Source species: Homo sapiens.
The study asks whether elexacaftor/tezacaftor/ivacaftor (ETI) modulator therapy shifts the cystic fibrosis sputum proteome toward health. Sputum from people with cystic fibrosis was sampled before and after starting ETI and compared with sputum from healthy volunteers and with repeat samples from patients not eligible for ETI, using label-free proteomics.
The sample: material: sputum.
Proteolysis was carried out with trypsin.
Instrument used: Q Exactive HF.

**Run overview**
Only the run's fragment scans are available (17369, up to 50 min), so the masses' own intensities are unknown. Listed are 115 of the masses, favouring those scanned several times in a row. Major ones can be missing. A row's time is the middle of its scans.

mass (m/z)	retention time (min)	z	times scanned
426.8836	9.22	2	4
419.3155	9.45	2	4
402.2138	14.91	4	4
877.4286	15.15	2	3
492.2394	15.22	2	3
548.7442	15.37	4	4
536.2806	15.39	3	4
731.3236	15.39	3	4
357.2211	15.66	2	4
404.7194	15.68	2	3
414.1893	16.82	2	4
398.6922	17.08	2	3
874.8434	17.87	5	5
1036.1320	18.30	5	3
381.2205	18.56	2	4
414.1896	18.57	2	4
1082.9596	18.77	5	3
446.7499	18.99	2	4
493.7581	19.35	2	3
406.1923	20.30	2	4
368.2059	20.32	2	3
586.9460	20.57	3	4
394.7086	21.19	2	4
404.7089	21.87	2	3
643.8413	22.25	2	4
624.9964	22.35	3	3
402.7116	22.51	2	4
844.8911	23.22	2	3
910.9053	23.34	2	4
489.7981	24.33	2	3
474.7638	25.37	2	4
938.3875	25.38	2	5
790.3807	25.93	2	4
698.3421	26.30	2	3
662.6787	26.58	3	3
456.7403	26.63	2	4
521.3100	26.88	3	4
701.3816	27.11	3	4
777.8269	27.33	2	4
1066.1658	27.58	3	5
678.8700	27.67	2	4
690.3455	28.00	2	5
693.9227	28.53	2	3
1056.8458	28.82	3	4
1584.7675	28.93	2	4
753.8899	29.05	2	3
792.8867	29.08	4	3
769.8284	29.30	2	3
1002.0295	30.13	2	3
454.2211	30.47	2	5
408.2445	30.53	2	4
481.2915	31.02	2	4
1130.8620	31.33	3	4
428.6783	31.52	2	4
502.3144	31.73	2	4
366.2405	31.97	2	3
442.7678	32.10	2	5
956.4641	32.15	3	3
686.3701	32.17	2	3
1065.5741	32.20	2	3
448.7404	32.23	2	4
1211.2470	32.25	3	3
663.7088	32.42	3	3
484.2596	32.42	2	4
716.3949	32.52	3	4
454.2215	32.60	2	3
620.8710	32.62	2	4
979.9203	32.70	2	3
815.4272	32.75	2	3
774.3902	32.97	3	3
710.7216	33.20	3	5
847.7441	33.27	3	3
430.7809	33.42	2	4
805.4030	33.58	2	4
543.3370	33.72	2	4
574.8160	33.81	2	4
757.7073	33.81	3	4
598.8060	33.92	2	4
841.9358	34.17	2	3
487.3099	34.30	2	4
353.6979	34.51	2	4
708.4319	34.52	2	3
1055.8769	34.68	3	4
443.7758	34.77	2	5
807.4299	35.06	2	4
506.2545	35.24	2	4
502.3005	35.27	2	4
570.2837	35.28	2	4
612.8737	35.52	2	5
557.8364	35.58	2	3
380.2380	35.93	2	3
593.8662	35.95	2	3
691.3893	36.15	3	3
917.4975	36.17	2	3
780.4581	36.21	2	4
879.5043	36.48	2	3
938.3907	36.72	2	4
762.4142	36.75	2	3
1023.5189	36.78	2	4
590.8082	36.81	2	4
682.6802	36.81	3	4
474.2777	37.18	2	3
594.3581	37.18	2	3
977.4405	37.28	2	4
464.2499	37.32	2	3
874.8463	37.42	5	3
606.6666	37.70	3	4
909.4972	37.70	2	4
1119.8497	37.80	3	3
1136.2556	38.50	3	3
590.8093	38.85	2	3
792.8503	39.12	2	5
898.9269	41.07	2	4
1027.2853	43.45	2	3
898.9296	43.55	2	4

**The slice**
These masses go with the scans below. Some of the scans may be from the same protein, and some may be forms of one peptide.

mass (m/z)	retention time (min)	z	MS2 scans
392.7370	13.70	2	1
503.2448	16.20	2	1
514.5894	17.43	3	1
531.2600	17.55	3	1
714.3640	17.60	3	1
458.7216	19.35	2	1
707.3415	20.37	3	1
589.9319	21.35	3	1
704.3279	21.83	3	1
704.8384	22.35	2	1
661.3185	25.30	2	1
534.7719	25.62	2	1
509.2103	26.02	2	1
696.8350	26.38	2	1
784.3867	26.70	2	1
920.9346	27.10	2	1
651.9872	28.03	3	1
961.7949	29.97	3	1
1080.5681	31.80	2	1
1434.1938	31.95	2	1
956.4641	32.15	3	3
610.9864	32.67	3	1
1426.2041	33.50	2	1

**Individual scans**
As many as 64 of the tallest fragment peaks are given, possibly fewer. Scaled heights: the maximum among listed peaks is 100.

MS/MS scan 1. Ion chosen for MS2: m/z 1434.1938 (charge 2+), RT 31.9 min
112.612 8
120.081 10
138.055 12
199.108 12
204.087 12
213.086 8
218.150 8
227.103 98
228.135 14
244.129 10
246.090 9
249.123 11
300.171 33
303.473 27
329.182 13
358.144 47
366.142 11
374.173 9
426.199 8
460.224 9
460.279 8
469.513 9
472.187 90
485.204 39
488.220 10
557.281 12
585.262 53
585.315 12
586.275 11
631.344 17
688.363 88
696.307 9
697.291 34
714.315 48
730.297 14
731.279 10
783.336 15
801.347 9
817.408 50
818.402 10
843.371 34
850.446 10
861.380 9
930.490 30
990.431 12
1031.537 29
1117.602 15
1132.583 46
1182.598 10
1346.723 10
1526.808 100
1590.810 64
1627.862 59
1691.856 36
Putative peptide: EFPEMNLESVTPM[Oxidation]TLTTLEGGNLEAK 99%
Marked peaks:
* 1526.808 = y15-CH4SO
* 472.187 = PEMN internal
* 688.363 = y7
* 1590.810 = y15
* 1627.862 = y16-CH4SO
* 817.408 = y8
* 714.315 = PEMNLE internal
* 358.144 = PEM internal
* 1132.583 = y11
* 485.204 = b4-H2O
* 1691.856 = y16
* 843.371 = b7-H2O
* 930.490 = y9
* 1031.537 = y10
* 631.344 = y6
* 730.297 = b6-H2O
* 329.182 = y3-H2O
* 990.431 = b8
* 249.123 = a2
* 1346.723 = y13
* 488.220 = EMNL internal
* 120.081 = imm. F
* 731.279 = b6-NH3
* 861.380 = b7
* 374.173 = b3
* 218.150 = y2
* 460.279 = y4

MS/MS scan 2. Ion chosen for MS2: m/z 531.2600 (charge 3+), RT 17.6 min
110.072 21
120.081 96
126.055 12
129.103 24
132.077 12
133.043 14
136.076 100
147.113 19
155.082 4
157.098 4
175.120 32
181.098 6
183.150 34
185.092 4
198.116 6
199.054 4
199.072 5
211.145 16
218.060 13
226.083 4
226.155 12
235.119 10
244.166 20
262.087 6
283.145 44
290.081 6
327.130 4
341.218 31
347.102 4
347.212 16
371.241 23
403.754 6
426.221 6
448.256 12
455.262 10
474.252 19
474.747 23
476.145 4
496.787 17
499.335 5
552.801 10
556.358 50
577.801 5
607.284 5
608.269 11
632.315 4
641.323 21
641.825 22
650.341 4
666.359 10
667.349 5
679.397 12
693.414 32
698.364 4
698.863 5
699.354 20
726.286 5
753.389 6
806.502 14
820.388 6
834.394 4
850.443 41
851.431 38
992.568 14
Putative peptide: FYC[Carbamidomethyl]EGELHGKPVR 99%
Marked peaks:
* 136.076 = imm. Y
* 120.081 = imm. F
* 556.358 = y5
* 283.145 = a2
* 175.120 = y1
* 693.414 = y6
* 371.241 = y3
* 641.825 = y11(2+)+i
* 641.323 = y11(2+)
* 110.072 = imm. H
* 496.787 = y9(2+)
* 347.212 = y6(2+)
* 806.502 = y7
* 133.043 = imm. C(cam)
* 992.568 = y9
* 226.155 = KP internal
* 552.801 = y10-NH3(2+)
* 403.754 = y7(2+)
* 262.087 = C[Carbamidomethyl]E-CO internal
* 290.081 = C[Carbamidomethyl]E internal
* 499.335 = y4
* 632.315 = y11-H2O(2+)
* 347.102 = C[Carbamidomethyl]EG internal
* 476.145 = C[Carbamidomethyl]EGE internal

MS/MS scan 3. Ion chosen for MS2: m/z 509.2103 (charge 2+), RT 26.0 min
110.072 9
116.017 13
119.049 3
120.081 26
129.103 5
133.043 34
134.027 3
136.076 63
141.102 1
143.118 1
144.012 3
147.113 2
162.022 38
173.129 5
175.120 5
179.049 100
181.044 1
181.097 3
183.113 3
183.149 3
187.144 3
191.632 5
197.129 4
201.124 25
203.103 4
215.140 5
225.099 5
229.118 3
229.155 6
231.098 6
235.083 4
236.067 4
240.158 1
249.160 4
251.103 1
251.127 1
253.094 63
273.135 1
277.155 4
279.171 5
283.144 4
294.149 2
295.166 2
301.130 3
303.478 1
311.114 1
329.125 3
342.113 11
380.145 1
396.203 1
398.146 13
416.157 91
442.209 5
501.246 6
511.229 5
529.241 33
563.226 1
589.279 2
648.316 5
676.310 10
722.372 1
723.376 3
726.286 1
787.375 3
Putative peptide: DHYIFYC[Carbamidomethyl] 98%
Marked peaks:
* 179.049 = y1
* 416.157 = b3
* 136.076 = imm. Y
* 253.094 = b2
* 133.043 = imm. C(cam)
* 529.241 = b4
* 120.081 = imm. F
* 398.146 = b3-H2O
* 342.113 = y2
* 676.310 = b5
* 110.072 = imm. H
* 501.246 = a4
* 648.316 = a5
* 225.099 = a2
* 511.229 = b4-H2O
* 249.160 = YI-CO internal
* 235.083 = b2-H2O
* 277.155 = YI internal
* 301.130 = HY internal
* 273.135 = HY-CO internal

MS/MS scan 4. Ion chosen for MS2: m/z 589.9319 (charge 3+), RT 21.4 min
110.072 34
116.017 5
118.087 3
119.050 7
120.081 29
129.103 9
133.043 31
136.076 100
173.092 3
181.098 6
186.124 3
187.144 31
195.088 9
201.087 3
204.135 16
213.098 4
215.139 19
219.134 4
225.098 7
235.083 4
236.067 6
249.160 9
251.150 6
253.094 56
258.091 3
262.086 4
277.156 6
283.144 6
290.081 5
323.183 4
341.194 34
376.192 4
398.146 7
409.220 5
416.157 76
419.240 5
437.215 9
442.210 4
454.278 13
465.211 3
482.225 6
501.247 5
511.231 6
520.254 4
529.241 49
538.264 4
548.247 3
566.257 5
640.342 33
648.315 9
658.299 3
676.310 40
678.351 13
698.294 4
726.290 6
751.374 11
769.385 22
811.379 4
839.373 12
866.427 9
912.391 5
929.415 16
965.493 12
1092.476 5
Compared with scan 3, this peptide measures about 750.37 Da heavier. The peaks in common include that scan's b2, b3, b4 and b5. Shifted by that mass: scan 3's y1 to 929.415 (y8 here), y2 to 1092.476 (y9 here).
Putative peptide: DHYIFYC[Carbamidomethyl]EGELHGK 99%
Marked peaks:
* 136.076 = imm. Y
* 416.157 = b3
* 253.094 = b2
* 529.241 = b4
* 676.310 = b5
* 341.194 = y3
* 110.072 = imm. H
* 640.342 = y6
* 133.043 = imm. C(cam)
* 120.081 = imm. F
* 769.385 = y7
* 204.135 = y2
* 929.415 = y8
* 454.278 = y4
* 839.373 = b6
* 751.374 = y7-H2O
* 195.088 = HG internal
* 648.315 = a5
* 249.160 = YI-CO internal
* 437.215 = GELH internal
* 129.103 = y1-H2O
* 398.146 = b3-H2O
* 225.098 = a2
* 511.231 = b4-H2O
* 251.150 = LH internal
* 277.156 = YI internal
* 1092.476 = y9
* 501.247 = a4
* 912.391 = y8-NH3
* 290.081 = C[Carbamidomethyl]E internal
* 323.183 = y3-H2O
* 235.083 = b2-H2O
* 376.192 = y7-H2O(2+)
* 811.379 = a6
* 262.086 = C[Carbamidomethyl]E-CO internal
* 465.211 = y8(2+)
* 186.124 = y2-H2O
* 658.299 = b5-H2O

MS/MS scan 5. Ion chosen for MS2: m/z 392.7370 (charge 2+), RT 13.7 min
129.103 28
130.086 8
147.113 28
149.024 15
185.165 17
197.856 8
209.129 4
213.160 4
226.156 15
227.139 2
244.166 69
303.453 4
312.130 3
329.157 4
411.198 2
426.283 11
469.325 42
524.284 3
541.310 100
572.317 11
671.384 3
Putative peptide: LVGRDPK 99%
Marked peaks:
* 541.310 = b5
* 244.166 = y2
* 129.103 = y1-H2O
* 147.113 = y1
* 185.165 = a2
* 226.156 = y2-H2O
* 572.317 = y5
* 426.283 = b4
* 130.086 = y1-NH3
* 329.157 = GRD internal
* 213.160 = b2
* 524.284 = b5-NH3
* 671.384 = y6
* 227.139 = y2-NH3

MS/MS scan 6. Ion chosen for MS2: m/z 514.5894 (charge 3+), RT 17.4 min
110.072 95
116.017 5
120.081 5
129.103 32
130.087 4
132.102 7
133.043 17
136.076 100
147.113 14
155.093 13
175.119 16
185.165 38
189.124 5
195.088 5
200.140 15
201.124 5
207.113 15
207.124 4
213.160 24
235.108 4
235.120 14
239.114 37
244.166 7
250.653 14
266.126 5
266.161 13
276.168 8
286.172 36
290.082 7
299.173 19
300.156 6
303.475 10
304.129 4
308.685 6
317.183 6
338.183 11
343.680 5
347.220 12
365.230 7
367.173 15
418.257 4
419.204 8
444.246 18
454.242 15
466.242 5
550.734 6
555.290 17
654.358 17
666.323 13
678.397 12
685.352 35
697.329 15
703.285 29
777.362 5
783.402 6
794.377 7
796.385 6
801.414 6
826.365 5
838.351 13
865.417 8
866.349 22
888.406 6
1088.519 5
Putative peptide: HKVYAC[Carbamidomethyl]EVTHQGL 99%
Marked peaks:
* 136.076 = imm. Y
* 110.072 = imm. H
* 299.173 = y3-H2O
* 555.290 = y5
* 654.358 = y6
* 133.043 = imm. C(cam)
* 454.242 = y4
* 367.173 = THQ internal
* 266.161 = b2
* 347.220 = b3-H2O
* 338.183 = VTH internal
* 365.230 = b3
* 132.102 = y1
* 317.183 = y3
* 783.402 = y7
* 888.406 = b7
* 300.156 = y3-NH3
* 466.242 = VTHQ internal
* 189.124 = y2
* 1088.519 = b9

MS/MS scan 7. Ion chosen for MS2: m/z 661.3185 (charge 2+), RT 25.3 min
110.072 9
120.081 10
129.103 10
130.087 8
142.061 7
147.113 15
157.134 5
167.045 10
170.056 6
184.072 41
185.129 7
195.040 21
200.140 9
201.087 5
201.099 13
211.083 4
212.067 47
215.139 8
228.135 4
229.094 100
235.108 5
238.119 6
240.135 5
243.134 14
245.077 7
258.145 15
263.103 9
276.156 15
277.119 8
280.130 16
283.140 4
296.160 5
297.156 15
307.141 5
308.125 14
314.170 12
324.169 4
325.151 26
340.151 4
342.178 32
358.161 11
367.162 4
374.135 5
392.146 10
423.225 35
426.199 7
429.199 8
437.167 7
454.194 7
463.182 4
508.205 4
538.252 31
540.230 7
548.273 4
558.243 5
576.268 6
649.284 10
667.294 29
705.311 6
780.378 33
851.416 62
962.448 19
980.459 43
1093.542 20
Putative peptide: NNLEALEDFEK 99%
Marked peaks:
* 229.094 = b2
* 851.416 = y7
* 212.067 = b2-NH3
* 980.459 = y8
* 423.225 = y3
* 780.378 = y6
* 342.178 = b3
* 538.252 = y4
* 667.294 = y5
* 325.151 = b3-NH3
* 1093.542 = y9
* 962.448 = y8-H2O
* 147.113 = y1
* 276.156 = y2
* 258.145 = y2-H2O
* 243.134 = LE internal
* 201.099 = a2
* 314.170 = LEA internal
* 358.161 = LED internal
* 129.103 = y1-H2O
* 392.146 = EDF internal
* 649.284 = y5-H2O
* 120.081 = imm. F
* 263.103 = DF internal
* 200.140 = NL-CO internal
* 429.199 = ALED internal
* 277.119 = FE internal
* 130.087 = y1-NH3
* 215.139 = LE-CO internal
* 454.194 = b4-NH3
* 245.077 = ED internal
* 185.129 = AL internal
* 235.108 = DF-CO internal
* 296.160 = LEA-H2O internal
* 201.087 = EA internal
* 157.134 = AL-CO internal
* 374.135 = EDF-H2O internal
* 228.135 = NL internal
* 324.169 = b3-H2O
* 340.151 = LED-H2O internal
* 211.083 = b2-H2O

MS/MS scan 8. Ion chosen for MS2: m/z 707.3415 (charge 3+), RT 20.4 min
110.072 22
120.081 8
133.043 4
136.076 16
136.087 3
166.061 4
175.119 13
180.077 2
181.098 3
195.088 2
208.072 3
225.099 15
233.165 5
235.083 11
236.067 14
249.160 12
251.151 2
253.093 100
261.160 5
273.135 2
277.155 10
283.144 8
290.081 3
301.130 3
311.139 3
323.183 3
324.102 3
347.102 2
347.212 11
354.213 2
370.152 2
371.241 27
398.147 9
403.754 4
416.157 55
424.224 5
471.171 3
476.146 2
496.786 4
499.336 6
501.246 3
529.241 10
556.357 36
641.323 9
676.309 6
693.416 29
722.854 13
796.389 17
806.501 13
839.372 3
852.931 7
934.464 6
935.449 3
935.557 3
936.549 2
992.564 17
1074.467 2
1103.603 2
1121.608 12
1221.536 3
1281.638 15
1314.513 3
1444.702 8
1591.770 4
Relative to scan 4, this peptide measures about 352.23 Da heavier. Shared peaks include scan 4's b2, b3, b4, b5 and b6. Moved by the same mass: that scan's y2 to 556.357 (y5 here), y3 to 693.416 (y6 here), y4 to 806.501 (y7 here), y6 to 992.564 (y9 here), y7 to 1121.608 (y10 here).
Putative peptide: DHYIFYC[Carbamidomethyl]EGELHGKPVR 99%
Marked peaks:
* 253.093 = b2
* 416.157 = b3
* 556.357 = y5
* 693.416 = y6
* 371.241 = y3
* 110.072 = imm. H
* 796.389 = y13(2+)
* 992.564 = y9
* 136.076 = imm. Y
* 225.099 = a2
* 1281.638 = y11
* 806.501 = y7
* 175.119 = y1
* 722.854 = y12(2+)
* 1121.608 = y10
* 249.160 = YI-CO internal
* 347.212 = y6(2+)
* 235.083 = b2-H2O
* 277.155 = YI internal
* 529.241 = b4
* 641.323 = y11(2+)
* 398.147 = b3-H2O
* 120.081 = imm. F
* 283.144 = FY-CO internal
* 1444.702 = y12
* 852.931 = y14(2+)
* 934.464 = y15(2+)
* 676.309 = b5
* 499.336 = y4
* 424.224 = YIF internal
* 261.160 = IF internal
* 233.165 = IF-CO internal
* 133.043 = imm. C(cam)
* 403.754 = y7(2+)
* 496.786 = y9(2+)
* 1591.770 = y13
* 324.102 = YC[Carbamidomethyl] internal
* 290.081 = C[Carbamidomethyl]E internal
* 323.183 = HGK internal
* 839.372 = b6
* 301.130 = HY internal
* 311.139 = FY internal
* 471.171 = FYC[Carbamidomethyl] internal
* 1314.513 = b10
* 501.246 = a4
* 354.213 = y3-NH3
* 251.151 = LH internal
* 476.146 = C[Carbamidomethyl]EGE internal
* 273.135 = HY-CO internal
* 1103.603 = y10-H2O
* 195.088 = HG internal
* 347.102 = C[Carbamidomethyl]EG internal

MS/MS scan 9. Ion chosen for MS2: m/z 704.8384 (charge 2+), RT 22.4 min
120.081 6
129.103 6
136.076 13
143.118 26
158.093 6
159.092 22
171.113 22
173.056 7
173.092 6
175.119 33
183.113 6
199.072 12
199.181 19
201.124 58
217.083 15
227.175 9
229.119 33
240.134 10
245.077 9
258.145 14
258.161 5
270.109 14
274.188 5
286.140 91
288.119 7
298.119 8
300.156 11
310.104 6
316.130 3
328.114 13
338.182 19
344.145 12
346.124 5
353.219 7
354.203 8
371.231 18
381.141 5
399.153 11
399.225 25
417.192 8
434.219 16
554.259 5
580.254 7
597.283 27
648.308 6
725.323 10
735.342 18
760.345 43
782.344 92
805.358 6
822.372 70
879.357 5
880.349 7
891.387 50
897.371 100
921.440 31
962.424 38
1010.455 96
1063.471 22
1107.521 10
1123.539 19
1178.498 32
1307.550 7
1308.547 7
Putative peptide: GDIIIDGGNSEYR 99%
Marked peaks:
* 897.371 = y8
* 1010.455 = y9
* 782.344 = y7
* 286.140 = b3
* 201.124 = DI-CO internal
* 229.119 = DI internal
* 175.119 = y1
* 399.225 = b4
* 1123.539 = y10
* 338.182 = y2
* 199.181 = II-CO internal
* 371.231 = a4
* 217.083 = SE internal
* 258.145 = a3
* 136.076 = imm. Y
* 199.072 = SE-H2O internal
* 725.323 = y6
* 227.175 = II internal
* 880.349 = y8-NH3
* 173.056 = b2
* 158.093 = y1-NH3
* 879.357 = y8-H2O
* 554.259 = y4

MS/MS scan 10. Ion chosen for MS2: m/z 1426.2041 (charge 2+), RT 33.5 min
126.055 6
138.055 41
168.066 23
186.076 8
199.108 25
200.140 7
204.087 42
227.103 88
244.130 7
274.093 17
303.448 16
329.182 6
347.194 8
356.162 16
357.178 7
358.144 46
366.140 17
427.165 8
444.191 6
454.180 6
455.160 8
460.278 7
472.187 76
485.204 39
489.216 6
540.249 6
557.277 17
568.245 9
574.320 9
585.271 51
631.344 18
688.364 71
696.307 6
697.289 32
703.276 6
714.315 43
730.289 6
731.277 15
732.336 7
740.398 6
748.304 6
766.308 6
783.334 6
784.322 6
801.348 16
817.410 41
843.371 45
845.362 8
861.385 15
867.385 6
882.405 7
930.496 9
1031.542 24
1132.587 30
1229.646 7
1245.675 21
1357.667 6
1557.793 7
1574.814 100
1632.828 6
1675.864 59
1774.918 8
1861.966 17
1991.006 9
Compared with scan 1, this peptide measures about 15.98 Da lighter. Recurring here: that scan's b7, y4, y6, y7, y8, y9, y10 and y11. Moved by the same mass: that scan's y15 to 1574.814, y16 to 1675.864.
Putative peptide: EFPEMNLESVTPMTLTTLEGGNLEAK 90%
Marked peaks:
* 1574.814 = y15
* 227.103 = PE internal
* 472.187 = PEMN internal
* 688.364 = y7
* 1675.864 = y16
* 585.271 = PEMNL internal
* 358.144 = PEM internal
* 843.371 = b7-H2O
* 714.315 = PEMNLE internal
* 817.410 = y8
* 485.204 = b4-H2O
* 1132.587 = y11
* 199.108 = TP internal
* 1031.542 = y10
* 1245.675 = y12
* 631.344 = y6
* 1861.966 = y18
* 356.162 = b3-H2O
* 731.277 = b6-NH3
* 861.385 = b7
* 930.496 = y9
* 1991.006 = y19
* 574.320 = y5
* 347.194 = y3
* 1774.918 = y17
* 1557.793 = y15-NH3
* 200.140 = y2-H2O
* 460.278 = y4
* 357.178 = NLE internal
* 329.182 = y3-H2O
* 748.304 = b6
* 730.289 = b6-H2O

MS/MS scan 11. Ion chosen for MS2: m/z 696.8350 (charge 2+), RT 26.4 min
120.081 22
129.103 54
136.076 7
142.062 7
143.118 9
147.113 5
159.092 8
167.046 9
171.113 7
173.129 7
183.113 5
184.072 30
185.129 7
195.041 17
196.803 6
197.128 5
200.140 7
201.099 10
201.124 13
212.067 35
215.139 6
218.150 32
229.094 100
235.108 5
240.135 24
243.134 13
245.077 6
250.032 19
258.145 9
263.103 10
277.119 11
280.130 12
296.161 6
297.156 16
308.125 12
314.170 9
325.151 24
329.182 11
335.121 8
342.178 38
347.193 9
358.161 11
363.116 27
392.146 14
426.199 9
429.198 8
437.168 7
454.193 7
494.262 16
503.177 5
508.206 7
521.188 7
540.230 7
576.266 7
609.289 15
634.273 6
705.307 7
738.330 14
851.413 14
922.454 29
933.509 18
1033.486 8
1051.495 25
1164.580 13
Against scan 7, the neutral mass is about 71.03 Da heavier. Shared peaks include that scan's b2 and b3. Shifted by that mass: scan 7's y1 to 218.150 (y2 here), y2 to 347.193 (y3 here), y3 to 494.262 (y4 here), y4 to 609.289 (y5 here), y5 to 738.330 (y6 here).
Putative peptide: NNLEALEDFEKA 99%
Marked peaks:
* 229.094 = b2
* 342.178 = b3
* 212.067 = b2-NH3
* 218.150 = y2
* 922.454 = y8
* 1051.495 = y9
* 240.135 = EK-H2O internal
* 325.151 = b3-NH3
* 120.081 = imm. F
* 494.262 = y4
* 609.289 = y5
* 738.330 = y6
* 392.146 = EDF internal
* 851.413 = y7
* 243.134 = LE internal
* 1164.580 = y10
* 201.124 = y2-NH3
* 358.161 = LED internal
* 277.119 = FE internal
* 329.182 = y3-H2O
* 263.103 = DF internal
* 201.099 = a2
* 258.145 = EK internal
* 347.193 = y3
* 314.170 = LEA internal
* 1033.486 = y9-H2O
* 429.198 = ALED internal
* 521.188 = EDFE internal
* 200.140 = y2-H2O
* 454.193 = b4-NH3
* 185.129 = AL internal
* 245.077 = ED internal
* 215.139 = LE-CO internal
* 296.161 = LEA-H2O internal
* 235.108 = DF-CO internal

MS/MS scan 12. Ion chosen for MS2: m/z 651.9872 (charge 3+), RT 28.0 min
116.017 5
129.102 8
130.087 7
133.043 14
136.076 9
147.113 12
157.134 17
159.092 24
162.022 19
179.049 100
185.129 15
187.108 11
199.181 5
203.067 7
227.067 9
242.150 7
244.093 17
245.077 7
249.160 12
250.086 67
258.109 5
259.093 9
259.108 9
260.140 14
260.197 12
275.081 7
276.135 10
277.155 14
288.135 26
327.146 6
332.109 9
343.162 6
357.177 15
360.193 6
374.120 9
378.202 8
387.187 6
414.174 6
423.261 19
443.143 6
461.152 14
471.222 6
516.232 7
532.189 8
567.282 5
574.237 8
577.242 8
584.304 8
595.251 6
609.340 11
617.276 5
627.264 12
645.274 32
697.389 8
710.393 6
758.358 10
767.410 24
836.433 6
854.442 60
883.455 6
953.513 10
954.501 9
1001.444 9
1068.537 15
Putative peptide: LASDEEIQDVSGTWYLK 99%
Marked peaks:
* 854.442 = y7
* 645.274 = b6
* 159.092 = imm. W
* 767.410 = y6
* 423.261 = y3
* 157.134 = a2
* 1068.537 = y9
* 357.177 = IQD internal
* 185.129 = b2
* 461.152 = SDEE internal
* 627.264 = b6-H2O
* 147.113 = y1
* 260.197 = y2
* 609.340 = y4
* 758.358 = b7
* 953.513 = y8
* 374.120 = DEE internal
* 136.076 = imm. Y
* 332.109 = SDE internal
* 1001.444 = b9
* 129.102 = y1-H2O
* 516.232 = b5
* 130.087 = y1-NH3
* 343.162 = QDV internal
* 836.433 = y7-H2O
* 710.393 = y5
* 387.187 = b4
* 617.276 = a6

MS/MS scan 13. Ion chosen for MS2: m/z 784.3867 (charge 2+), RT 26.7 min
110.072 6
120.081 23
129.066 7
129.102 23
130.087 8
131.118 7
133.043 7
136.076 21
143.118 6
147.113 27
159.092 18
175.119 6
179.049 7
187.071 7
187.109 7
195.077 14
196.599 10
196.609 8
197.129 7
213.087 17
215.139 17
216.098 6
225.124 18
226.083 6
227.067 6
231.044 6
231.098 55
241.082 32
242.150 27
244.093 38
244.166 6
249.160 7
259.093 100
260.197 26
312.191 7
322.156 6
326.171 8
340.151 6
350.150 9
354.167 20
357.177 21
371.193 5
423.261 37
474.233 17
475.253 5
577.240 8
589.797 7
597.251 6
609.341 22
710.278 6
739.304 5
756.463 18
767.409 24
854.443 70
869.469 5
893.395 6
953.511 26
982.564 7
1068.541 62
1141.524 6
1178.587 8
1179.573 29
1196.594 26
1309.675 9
Against scan 12, this peptide measures about 386.18 Da lighter. Recurring here: that scan's y1, y2, y3, y4, y6, y7, y8 and y9. Moved by the same mass: scan 12's b6 to 259.093 (b2 here).
Putative peptide: EEIQDVSGTWYLK 99%
Marked peaks:
* 259.093 = b2
* 854.443 = y7
* 1068.541 = y9
* 231.098 = a2
* 244.093 = QD internal
* 423.261 = y3
* 241.082 = b2-H2O
* 1179.573 = y10-NH3
* 242.150 = IQ internal
* 147.113 = y1
* 1196.594 = y10
* 260.197 = y2
* 953.511 = y8
* 767.409 = y6
* 129.102 = y1-H2O
* 609.341 = y4
* 136.076 = imm. Y
* 357.177 = IQD internal
* 354.167 = b3-H2O
* 159.092 = imm. W
* 1309.675 = y11
* 350.150 = WY internal
* 130.087 = y1-NH3
* 1178.587 = y10-H2O
* 187.109 = VS internal
* 589.797 = y10-H2O(2+)
* 597.251 = b5-H2O
* 216.098 = QD-CO internal
* 322.156 = WY-CO internal
* 371.193 = EIQ internal

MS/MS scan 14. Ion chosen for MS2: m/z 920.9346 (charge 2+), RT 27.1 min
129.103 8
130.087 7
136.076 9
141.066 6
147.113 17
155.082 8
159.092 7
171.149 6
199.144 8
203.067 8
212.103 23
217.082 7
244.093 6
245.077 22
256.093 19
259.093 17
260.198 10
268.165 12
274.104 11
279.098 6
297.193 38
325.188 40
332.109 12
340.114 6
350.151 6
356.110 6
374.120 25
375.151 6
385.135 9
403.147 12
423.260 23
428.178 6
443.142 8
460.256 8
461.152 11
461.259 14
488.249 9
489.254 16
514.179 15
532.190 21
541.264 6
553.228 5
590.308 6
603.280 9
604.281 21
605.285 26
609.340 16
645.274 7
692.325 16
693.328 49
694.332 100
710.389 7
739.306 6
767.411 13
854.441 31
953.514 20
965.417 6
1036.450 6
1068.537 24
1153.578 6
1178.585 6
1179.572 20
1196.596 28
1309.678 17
Against scan 12, the neutral mass is about 113.09 Da lighter. Recurring here: scan 12's y2, y3, y4, y5, y6, y7, y8 and y9. Shifted by that mass: scan 12's b4 to 274.104 (b3 here), b5 to 403.147 (b4 here), b6 to 532.190 (b5 here), b7 to 645.274 (b6 here).
Putative peptide: ASDEEIQDVSGTWYLK 99%
Marked peaks:
* 854.441 = y7
* 1196.596 = y10
* 374.120 = DEE internal
* 1068.537 = y9
* 423.260 = y3
* 532.190 = b5
* 1179.572 = y10-NH3
* 953.514 = y8
* 256.093 = b3-H2O
* 147.113 = y1
* 1309.678 = y11
* 609.340 = y4
* 514.179 = b5-H2O
* 767.411 = y6
* 403.147 = b4
* 332.109 = SDE internal
* 274.104 = b3
* 461.152 = SDEE internal
* 260.198 = y2
* 136.076 = imm. Y
* 385.135 = b4-H2O
* 129.103 = y1-H2O
* 645.274 = b6
* 130.087 = y1-NH3
* 710.389 = y5
* 159.092 = imm. W
* 356.110 = DEE-H2O internal
* 1178.585 = y10-H2O
* 141.066 = b2-H2O
* 375.151 = a4

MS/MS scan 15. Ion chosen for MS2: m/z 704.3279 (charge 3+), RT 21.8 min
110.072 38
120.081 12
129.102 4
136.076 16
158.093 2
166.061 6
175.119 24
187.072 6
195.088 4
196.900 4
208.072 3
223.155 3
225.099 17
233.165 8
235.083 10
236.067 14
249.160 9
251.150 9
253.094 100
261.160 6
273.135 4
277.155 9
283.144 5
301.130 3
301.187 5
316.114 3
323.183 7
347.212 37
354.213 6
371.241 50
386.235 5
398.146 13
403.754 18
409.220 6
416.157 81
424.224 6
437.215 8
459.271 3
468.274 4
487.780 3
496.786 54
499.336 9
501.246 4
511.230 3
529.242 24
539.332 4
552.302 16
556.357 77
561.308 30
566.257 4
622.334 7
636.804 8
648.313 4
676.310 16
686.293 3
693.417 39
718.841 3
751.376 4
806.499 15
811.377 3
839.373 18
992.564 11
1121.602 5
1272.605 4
Relative to scan 8, this peptide measures about 9.04 Da lighter. Shared peaks include scan 8's y5, y6, y6(2+), y7, y7(2+), y9, y9(2+) and y10. Shifted by that mass, divided by the ion's charge: that scan's y11 to 1272.605, y11(2+) to 636.804.
Putative peptide: DHYIFYC[Trioxidation]EGELHGKPVR 90%
Marked peaks:
* 253.094 = b2
* 416.157 = b3
* 556.357 = y5
* 496.786 = y9(2+)
* 371.241 = y3
* 693.417 = y6
* 110.072 = imm. H
* 347.212 = y6(2+)
* 561.308 = y10(2+)
* 529.242 = b4
* 175.119 = y1
* 839.373 = b6
* 403.754 = y7(2+)
* 225.099 = a2
* 552.302 = y10-H2O(2+)
* 676.310 = b5
* 136.076 = imm. Y
* 806.499 = y7
* 398.146 = b3-H2O
* 120.081 = imm. F
* 992.564 = y9
* 235.083 = b2-H2O
* 499.336 = y4
* 251.150 = LH internal
* 249.160 = YI-CO internal
* 277.155 = YI internal
* 636.804 = y11(2+)
* 437.215 = GELH internal
* 233.165 = IF-CO internal
* 323.183 = HGK internal
* 354.213 = y3-NH3
* 424.224 = YIF internal
* 261.160 = IF internal
* 187.072 = EG internal
* 1121.602 = y10
* 468.274 = y8(2+)
* 501.246 = a4
* 1272.605 = y11
* 195.088 = HG internal
* 648.313 = a5
* 273.135 = HY-CO internal
* 539.332 = y5-NH3
* 301.130 = HY internal
* 487.780 = y9-H2O(2+)
* 511.230 = b4-H2O
* 223.155 = LH-CO internal
* 811.377 = a6
* 316.114 = EGE internal
* 459.271 = y8-H2O(2+)
* 158.093 = y1-NH3

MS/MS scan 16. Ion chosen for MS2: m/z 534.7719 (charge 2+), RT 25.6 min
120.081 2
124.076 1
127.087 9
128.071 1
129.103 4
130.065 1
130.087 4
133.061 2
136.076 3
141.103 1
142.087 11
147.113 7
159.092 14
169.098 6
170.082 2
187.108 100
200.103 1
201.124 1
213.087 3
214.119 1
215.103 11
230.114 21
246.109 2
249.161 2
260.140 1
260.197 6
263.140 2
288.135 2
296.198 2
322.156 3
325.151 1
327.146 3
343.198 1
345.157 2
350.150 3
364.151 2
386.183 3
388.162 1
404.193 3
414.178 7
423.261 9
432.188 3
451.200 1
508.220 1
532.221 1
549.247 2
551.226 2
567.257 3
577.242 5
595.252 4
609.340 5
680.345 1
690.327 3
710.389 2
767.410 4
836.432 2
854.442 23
Relative to scan 13, the neutral mass is about 499.23 Da lighter. Shared peaks include that scan's y1, y2, y3, y4, y6 and y7.
Putative peptide: DVSGTWYLK 99%
Marked peaks:
* 187.108 = a2
* 854.442 = y7
* 159.092 = imm. W
* 215.103 = b2
* 423.261 = y3
* 147.113 = y1
* 260.197 = y2
* 609.340 = y4
* 767.410 = y6
* 129.103 = y1-H2O
* 130.087 = y1-NH3
* 432.188 = SGTW internal
* 136.076 = imm. Y
* 322.156 = WY-CO internal
* 350.150 = WY internal
* 327.146 = GTW-H2O internal
* 288.135 = TW internal
* 836.432 = y7-H2O
* 710.389 = y5
* 345.157 = GTW internal
* 246.109 = SGT internal
* 451.200 = TWY internal
* 260.140 = TW-CO internal
* 508.220 = GTWY internal

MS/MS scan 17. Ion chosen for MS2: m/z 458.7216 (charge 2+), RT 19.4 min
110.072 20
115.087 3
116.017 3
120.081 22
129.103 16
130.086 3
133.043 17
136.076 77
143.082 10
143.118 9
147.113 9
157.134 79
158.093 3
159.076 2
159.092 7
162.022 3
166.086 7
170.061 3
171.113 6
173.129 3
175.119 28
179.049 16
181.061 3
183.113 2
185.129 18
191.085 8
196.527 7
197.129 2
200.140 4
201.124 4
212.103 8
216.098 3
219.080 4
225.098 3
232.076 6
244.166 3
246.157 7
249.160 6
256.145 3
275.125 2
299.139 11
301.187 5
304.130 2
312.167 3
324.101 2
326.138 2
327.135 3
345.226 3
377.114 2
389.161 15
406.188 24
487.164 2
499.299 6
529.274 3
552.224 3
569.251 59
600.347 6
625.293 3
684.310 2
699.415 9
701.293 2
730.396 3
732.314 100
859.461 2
Putative peptide: AIYYC[Carbamidomethyl]AR 99%
Marked peaks:
* 732.314 = y5
* 157.134 = a2
* 136.076 = imm. Y
* 569.251 = y4
* 175.119 = y1
* 406.188 = y3
* 185.129 = b2
* 133.043 = imm. C(cam)
* 389.161 = y3-NH3
* 299.139 = YY-CO internal
* 246.157 = y2
* 232.076 = C[Carbamidomethyl]A internal
* 552.224 = y4-NH3
* 327.135 = YY internal
* 158.093 = y1-NH3
* 324.101 = YC[Carbamidomethyl] internal
* 487.164 = YYC[Carbamidomethyl] internal

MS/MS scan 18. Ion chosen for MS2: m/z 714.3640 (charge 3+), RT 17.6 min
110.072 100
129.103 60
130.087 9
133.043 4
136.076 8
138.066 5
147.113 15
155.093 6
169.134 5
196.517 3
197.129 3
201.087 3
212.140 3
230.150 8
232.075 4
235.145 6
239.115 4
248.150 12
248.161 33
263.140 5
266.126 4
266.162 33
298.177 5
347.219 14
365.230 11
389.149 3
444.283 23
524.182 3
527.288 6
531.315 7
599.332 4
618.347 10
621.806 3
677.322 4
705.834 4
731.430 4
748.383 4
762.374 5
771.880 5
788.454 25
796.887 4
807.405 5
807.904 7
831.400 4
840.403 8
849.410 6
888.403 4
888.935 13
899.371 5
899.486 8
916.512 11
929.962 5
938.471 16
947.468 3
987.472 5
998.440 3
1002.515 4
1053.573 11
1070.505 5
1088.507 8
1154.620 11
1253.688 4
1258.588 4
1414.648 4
Relative to scan 6, the neutral mass is about 599.32 Da heavier. The peaks in common include that scan's b2, b3 and b7. Moved by the same mass: scan 6's y1 to 731.430 (y7 here), y2 to 788.454 (y8 here), y3 to 916.512 (y9 here), y4 to 1053.573 (y10 here), y5 to 1154.620 (y11 here).
Putative peptide: HKVYAC[Carbamidomethyl]EVTHQGLSSPVTK 99%
Marked peaks:
* 110.072 = imm. H
* 129.103 = y1-H2O
* 266.162 = b2
* 248.161 = y2
* 788.454 = y8
* 444.283 = y4
* 938.471 = y17(2+)
* 147.113 = y1
* 347.219 = b3-H2O
* 888.935 = y16(2+)
* 248.150 = b2-H2O
* 916.512 = y9
* 365.230 = b3
* 1154.620 = y11
* 1053.573 = y10
* 618.347 = y6
* 130.087 = y1-NH3
* 899.486 = y9-NH3
* 230.150 = y2-H2O
* 840.403 = b15-H2O(2+)
* 136.076 = imm. Y
* 807.904 = y15(2+)+i
* 531.315 = y5
* 849.410 = b15(2+)
* 235.145 = VY-CO internal
* 527.288 = y10(2+)
* 1070.505 = b9-H2O
* 762.374 = b13(2+)
* 807.405 = y15(2+)
* 169.134 = PV-CO internal
* 771.880 = y14(2+)
* 929.962 = y17-NH3(2+)
* 263.140 = VY internal
* 298.177 = PVT internal
* 987.472 = b8
* 133.043 = imm. C(cam)
* 1002.515 = y18(2+)
* 705.834 = b12(2+)
* 677.322 = b11(2+)
* 1253.688 = y12
* 888.403 = b7
* 796.887 = b14-H2O(2+)
* 239.115 = TH internal
* 731.430 = y7
* 599.332 = b5
* 266.126 = HQ internal
* 232.075 = AC[Carbamidomethyl] internal
* 197.129 = PV internal
* 389.149 = C[Carbamidomethyl]EV internal
* 524.182 = YAC[Carbamidomethyl]E internal
* 947.468 = b17(2+)

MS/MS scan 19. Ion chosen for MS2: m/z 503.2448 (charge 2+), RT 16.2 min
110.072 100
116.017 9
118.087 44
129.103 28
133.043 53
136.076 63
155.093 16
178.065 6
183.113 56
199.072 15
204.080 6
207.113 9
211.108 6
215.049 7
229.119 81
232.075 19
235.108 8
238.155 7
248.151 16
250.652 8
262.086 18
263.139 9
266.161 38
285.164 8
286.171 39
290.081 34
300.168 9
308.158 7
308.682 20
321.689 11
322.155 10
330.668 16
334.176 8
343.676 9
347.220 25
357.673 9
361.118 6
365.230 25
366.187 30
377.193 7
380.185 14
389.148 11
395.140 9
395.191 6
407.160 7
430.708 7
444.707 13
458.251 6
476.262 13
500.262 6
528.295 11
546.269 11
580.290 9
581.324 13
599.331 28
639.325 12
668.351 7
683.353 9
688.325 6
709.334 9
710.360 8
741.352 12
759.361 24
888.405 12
Relative to scan 6, the neutral mass is about 536.27 Da lighter. Recurring here: that scan's b2, b3 and b7. Moved by the same mass: scan 6's y6 to 118.087 (y1 here).
Putative peptide: HKVYAC[Carbamidomethyl]EV 98%
Marked peaks:
* 110.072 = imm. H
* 229.119 = y2-H2O
* 136.076 = imm. Y
* 133.043 = imm. C(cam)
* 118.087 = y1
* 266.161 = b2
* 290.081 = C[Carbamidomethyl]E internal
* 599.331 = b5
* 347.220 = b3-H2O
* 365.230 = b3
* 759.361 = b6
* 232.075 = AC[Carbamidomethyl] internal
* 262.086 = C[Carbamidomethyl]E-CO internal
* 248.151 = b2-H2O
* 380.185 = b6(2+)
* 581.324 = b5-H2O
* 444.707 = b7(2+)
* 888.405 = b7
* 741.352 = b6-H2O
* 528.295 = b4
* 389.148 = y3-H2O
* 300.168 = b5(2+)
* 263.139 = VY internal
* 207.113 = YA-CO internal
* 395.140 = YAC[Carbamidomethyl] internal
* 235.108 = YA internal
* 334.176 = VYA internal
* 407.160 = y3
* 204.080 = AC[Carbamidomethyl]-CO internal
* 361.118 = AC[Carbamidomethyl]E internal

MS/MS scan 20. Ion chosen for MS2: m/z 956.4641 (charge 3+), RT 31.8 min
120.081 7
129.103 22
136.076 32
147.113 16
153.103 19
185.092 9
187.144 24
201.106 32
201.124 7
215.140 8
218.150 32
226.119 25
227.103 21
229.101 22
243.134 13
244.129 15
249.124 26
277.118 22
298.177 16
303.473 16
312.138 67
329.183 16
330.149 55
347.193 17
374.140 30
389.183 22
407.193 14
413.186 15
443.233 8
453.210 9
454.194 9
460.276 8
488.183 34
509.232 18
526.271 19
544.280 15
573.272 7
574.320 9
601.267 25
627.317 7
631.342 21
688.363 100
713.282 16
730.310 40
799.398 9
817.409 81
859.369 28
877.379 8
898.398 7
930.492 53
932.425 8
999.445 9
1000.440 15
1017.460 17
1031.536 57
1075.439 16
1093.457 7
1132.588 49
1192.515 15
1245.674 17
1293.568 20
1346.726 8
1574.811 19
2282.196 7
Same neutral mass as scan 1, at another charge and at about the same time. A modification may sit on another residue here, which would move the fragments between the two sites. The peaks in common include that scan's y4, y6, y7, y8, y9, y10, y11 and y13.
Putative peptide: EFPEM[Oxidation]NLESVTPMTLTTLEGGNLEAK 99%
Marked peaks:
* 688.363 = y7
* 817.409 = y8
* 312.138 = TPM-H2O internal
* 1031.536 = y10
* 330.149 = TPM internal
* 930.492 = y9
* 1132.588 = y11
* 730.310 = PEM[Oxidation]NLE internal
* 488.183 = PEM[Oxidation]N internal
* 201.106 = PM-CO internal
* 218.150 = y2
* 374.140 = PEM[Oxidation] internal
* 859.369 = b7-H2O
* 249.124 = a2
* 601.267 = PEM[Oxidation]NL internal
* 187.144 = TL-CO internal
* 277.118 = b2
* 229.101 = PM internal
* 129.103 = y1-H2O
* 631.342 = y6
* 227.103 = PE internal
* 1293.568 = b11
* 1574.811 = y15
* 1245.674 = y12
* 347.193 = y3
* 147.113 = y1
* 298.177 = VTP internal
* 329.183 = y3-H2O
* 1075.439 = b9-H2O
* 544.280 = PMTLT internal
* 1192.515 = b10
* 243.134 = LE internal
* 799.398 = y8-H2O
* 574.320 = y5
* 460.276 = y4
* 877.379 = b7
* 1346.726 = y13
* 215.140 = TL internal
* 443.233 = PMTL internal
* 120.081 = imm. F
* 201.124 = y2-NH3
* 1093.457 = b9

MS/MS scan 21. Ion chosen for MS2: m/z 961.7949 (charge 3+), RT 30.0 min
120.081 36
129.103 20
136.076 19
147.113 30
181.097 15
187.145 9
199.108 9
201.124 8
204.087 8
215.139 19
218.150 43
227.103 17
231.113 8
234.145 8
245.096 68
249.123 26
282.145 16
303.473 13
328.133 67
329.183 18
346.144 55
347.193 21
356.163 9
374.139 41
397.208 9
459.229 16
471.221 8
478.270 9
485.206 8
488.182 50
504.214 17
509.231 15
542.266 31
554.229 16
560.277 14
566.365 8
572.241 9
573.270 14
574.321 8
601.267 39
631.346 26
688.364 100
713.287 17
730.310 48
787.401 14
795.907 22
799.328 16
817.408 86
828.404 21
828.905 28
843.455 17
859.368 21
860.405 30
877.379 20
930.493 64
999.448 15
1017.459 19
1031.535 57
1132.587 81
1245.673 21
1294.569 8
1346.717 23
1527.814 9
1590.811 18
Compared with scan 1, this peptide measures about 15.99 Da heavier. Recurring here: that scan's y6, y7, y8, y9, y10, y11, y13 and y15. Moved by the same mass: scan 1's b7 to 877.379.
Putative peptide: EFPEM[Oxidation]NLESVTPM[Oxidation]TLTTLEGGNLEAK 99%
Marked peaks:
* 688.364 = y7
* 817.408 = y8
* 1132.587 = y11
* 245.096 = PM[Oxidation] internal
* 328.133 = TPM[Oxidation]-H2O internal
* 930.493 = y9
* 1031.535 = y10
* 346.144 = TPM[Oxidation] internal
* 488.182 = PEM[Oxidation]N internal
* 730.310 = PEM[Oxidation]NLE internal
* 218.150 = y2
* 374.139 = PEM[Oxidation] internal
* 601.267 = PEM[Oxidation]NL internal
* 120.081 = imm. F
* 147.113 = y1
* 249.123 = a2
* 631.346 = y6
* 1346.717 = y13
* 795.907 = y15(2+)
* 1245.673 = y12
* 859.368 = b7-H2O
* 347.193 = y3
* 129.103 = y1-H2O
* 877.379 = b7
* 215.139 = TL internal
* 329.183 = y3-H2O
* 1590.811 = y15
* 227.103 = PE internal
* 504.214 = EM[Oxidation]NL internal
* 459.229 = PM[Oxidation]TL internal
* 181.097 = TP-H2O internal
* 787.401 = y15-NH3(2+)
* 560.277 = PM[Oxidation]TLT internal
* 356.163 = b3-H2O
* 187.145 = TL-CO internal
* 199.108 = TP internal
* 574.321 = y5
* 485.206 = b4-H2O
* 201.124 = y2-NH3

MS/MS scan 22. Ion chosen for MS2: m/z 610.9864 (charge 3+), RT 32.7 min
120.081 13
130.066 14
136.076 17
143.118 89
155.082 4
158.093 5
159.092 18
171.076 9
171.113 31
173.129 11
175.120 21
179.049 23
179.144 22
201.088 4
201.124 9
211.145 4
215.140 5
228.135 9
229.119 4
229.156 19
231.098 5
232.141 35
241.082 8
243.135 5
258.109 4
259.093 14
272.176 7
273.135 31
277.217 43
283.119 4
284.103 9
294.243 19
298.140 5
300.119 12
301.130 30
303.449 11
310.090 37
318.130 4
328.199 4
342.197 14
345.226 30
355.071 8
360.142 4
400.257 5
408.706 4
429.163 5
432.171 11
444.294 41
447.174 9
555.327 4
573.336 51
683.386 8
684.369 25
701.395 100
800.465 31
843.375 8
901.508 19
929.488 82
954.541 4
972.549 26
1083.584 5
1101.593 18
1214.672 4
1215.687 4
Putative peptide: AVSTEELEATVQEVLGR 99%
Marked peaks:
* 701.395 = y6
* 143.118 = a2
* 573.336 = y5
* 444.294 = y4
* 232.141 = y2
* 800.465 = y7
* 171.113 = b2
* 345.226 = y3
* 972.549 = y9
* 684.369 = y6-NH3
* 175.120 = y1
* 901.508 = y8
* 1101.593 = y10
* 259.093 = EE internal
* 342.197 = y6-H2O(2+)
* 300.119 = STE-H2O internal
* 173.129 = TV-CO internal
* 447.174 = STEE internal
* 201.124 = TV internal
* 228.135 = VQ internal
* 683.386 = y6-H2O
* 241.082 = EE-H2O internal
* 1083.584 = y10-H2O
* 158.093 = y1-NH3
* 243.135 = EL internal
* 231.098 = TE internal
* 215.140 = EL-CO internal
* 318.130 = STE internal
* 258.109 = QE internal
* 360.142 = TEE internal
* 555.327 = y5-H2O
* 1214.672 = y11
* 201.088 = EA internal
* 954.541 = y9-H2O
* 229.119 = EV internal
* 328.199 = y3-NH3

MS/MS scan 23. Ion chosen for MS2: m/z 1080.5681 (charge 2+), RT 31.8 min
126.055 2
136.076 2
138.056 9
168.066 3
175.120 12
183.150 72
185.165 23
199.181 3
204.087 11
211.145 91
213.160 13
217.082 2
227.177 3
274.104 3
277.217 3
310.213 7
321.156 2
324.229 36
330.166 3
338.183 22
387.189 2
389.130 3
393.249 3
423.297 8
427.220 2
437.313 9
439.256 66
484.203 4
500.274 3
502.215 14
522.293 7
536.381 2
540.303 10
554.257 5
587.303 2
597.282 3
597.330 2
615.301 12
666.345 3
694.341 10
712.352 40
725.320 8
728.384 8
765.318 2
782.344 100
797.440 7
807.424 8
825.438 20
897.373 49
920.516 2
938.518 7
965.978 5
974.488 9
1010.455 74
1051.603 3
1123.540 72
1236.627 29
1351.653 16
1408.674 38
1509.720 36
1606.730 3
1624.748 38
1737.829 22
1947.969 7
Compared with scan 9, the neutral mass is about 751.46 Da heavier. The peaks in common include that scan's y1, y2, y4, y6, y7, y8, y9 and y10.
Putative peptide: LVPLLDTGDIIIDGGNSEYR 99%
Marked peaks:
* 782.344 = y7
* 211.145 = PL internal
* 1010.455 = y9
* 183.150 = PL-CO internal
* 1123.540 = y10
* 439.256 = PLLD internal
* 897.373 = y8
* 1624.748 = y15
* 1408.674 = y13
* 324.229 = PLL internal
* 1509.720 = y14
* 1236.627 = y11
* 185.165 = a2
* 338.183 = y2
* 1737.829 = y16
* 1351.653 = y12
* 213.160 = b2
* 175.120 = y1
* 540.303 = PLLDT internal
* 974.488 = y18(2+)
* 725.320 = y6
* 423.297 = b4
* 1947.969 = y18
* 310.213 = b3
* 965.978 = y18-NH3(2+)
* 554.257 = y4
* 274.104 = DTG internal
* 1606.730 = y15-H2O
* 227.177 = LL internal
* 389.130 = DTGD internal
* 199.181 = LL-CO internal
* 330.166 = LDT internal
* 136.076 = imm. Y
* 217.082 = DT internal
* 387.189 = LDTG internal
* 536.381 = b5
* 765.318 = y7-NH3
* 321.156 = y2-NH3

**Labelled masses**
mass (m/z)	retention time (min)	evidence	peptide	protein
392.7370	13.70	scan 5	LVGRDPK	LCN1
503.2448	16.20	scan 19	HKVYAC[Carbamidomethyl]EV	Immunoglobulin kappa light chain (P0DOX7) (or a close relative)
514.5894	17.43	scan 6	HKVYAC[Carbamidomethyl]EVTHQGL	Immunoglobulin kappa light chain (P0DOX7) (or a close relative)
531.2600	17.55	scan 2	FYC[Carbamidomethyl]EGELHGKPVR	LCN1
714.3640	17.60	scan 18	HKVYAC[Carbamidomethyl]EVTHQGLSSPVTK	Immunoglobulin kappa light chain (P0DOX7) (or a close relative)
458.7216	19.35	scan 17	AIYYC[Carbamidomethyl]AR	-
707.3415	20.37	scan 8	DHYIFYC[Carbamidomethyl]EGELHGKPVR	LCN1
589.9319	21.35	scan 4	DHYIFYC[Carbamidomethyl]EGELHGK	LCN1
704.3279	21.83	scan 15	DHYIFYC[Trioxidation]EGELHGKPVR	LCN1
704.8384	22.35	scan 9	GDIIIDGGNSEYR	PGD
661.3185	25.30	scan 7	NNLEALEDFEK	LCN1 (or a close relative)
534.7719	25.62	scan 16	DVSGTWYLK	LCN1 (or a close relative)
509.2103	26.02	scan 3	DHYIFYC[Carbamidomethyl]	LCN1 (or a close relative)
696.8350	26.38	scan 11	NNLEALEDFEKA	LCN1 (or a close relative)
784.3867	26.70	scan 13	EEIQDVSGTWYLK	LCN1 (or a close relative)
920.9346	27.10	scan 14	ASDEEIQDVSGTWYLK	LCN1 (or a close relative)
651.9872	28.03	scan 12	LASDEEIQDVSGTWYLK	LCN1 (or a close relative)
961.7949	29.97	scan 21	EFPEM[Oxidation]NLESVTPM[Oxidation]TLTTLEGGNLEAK	LCN1
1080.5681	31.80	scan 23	LVPLLDTGDIIIDGGNSEYR	PGD
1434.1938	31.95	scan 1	EFPEMNLESVTPM[Oxidation]TLTTLEGGNLEAK	LCN1
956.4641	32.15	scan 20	EFPEM[Oxidation]NLESVTPMTLTTLEGGNLEAK	LCN1
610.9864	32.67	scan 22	AVSTEELEATVQEVLGR	SMIM22
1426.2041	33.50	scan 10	EFPEMNLESVTPMTLTTLEGGNLEAK	LCN1

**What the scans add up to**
- Scans 1, 2, 3, 4, 5, 7, 8, 10, 11, 12, 13, 14, 15, 16, 20 and 21: 12 peptides of Lipocalin-1 (LCN1, P31025). These scans cover residues 22-38, 45-70, 113-129 and 133-151 of its 176 residues. 7 of the peptides could also come from a close relative.
- Scans 6, 18 and 19: 3 peptides of Immunoglobulin kappa light chain (P0DOX7). These scans cover residues 189-207 of its 214 residues. Each could also come from a close relative.
- Scans 9 and 23: 2 peptides of 6-phosphogluconate dehydrogenase, decarboxylating (PGD, P52209). These scans cover residues 88-107 of its 483 residues.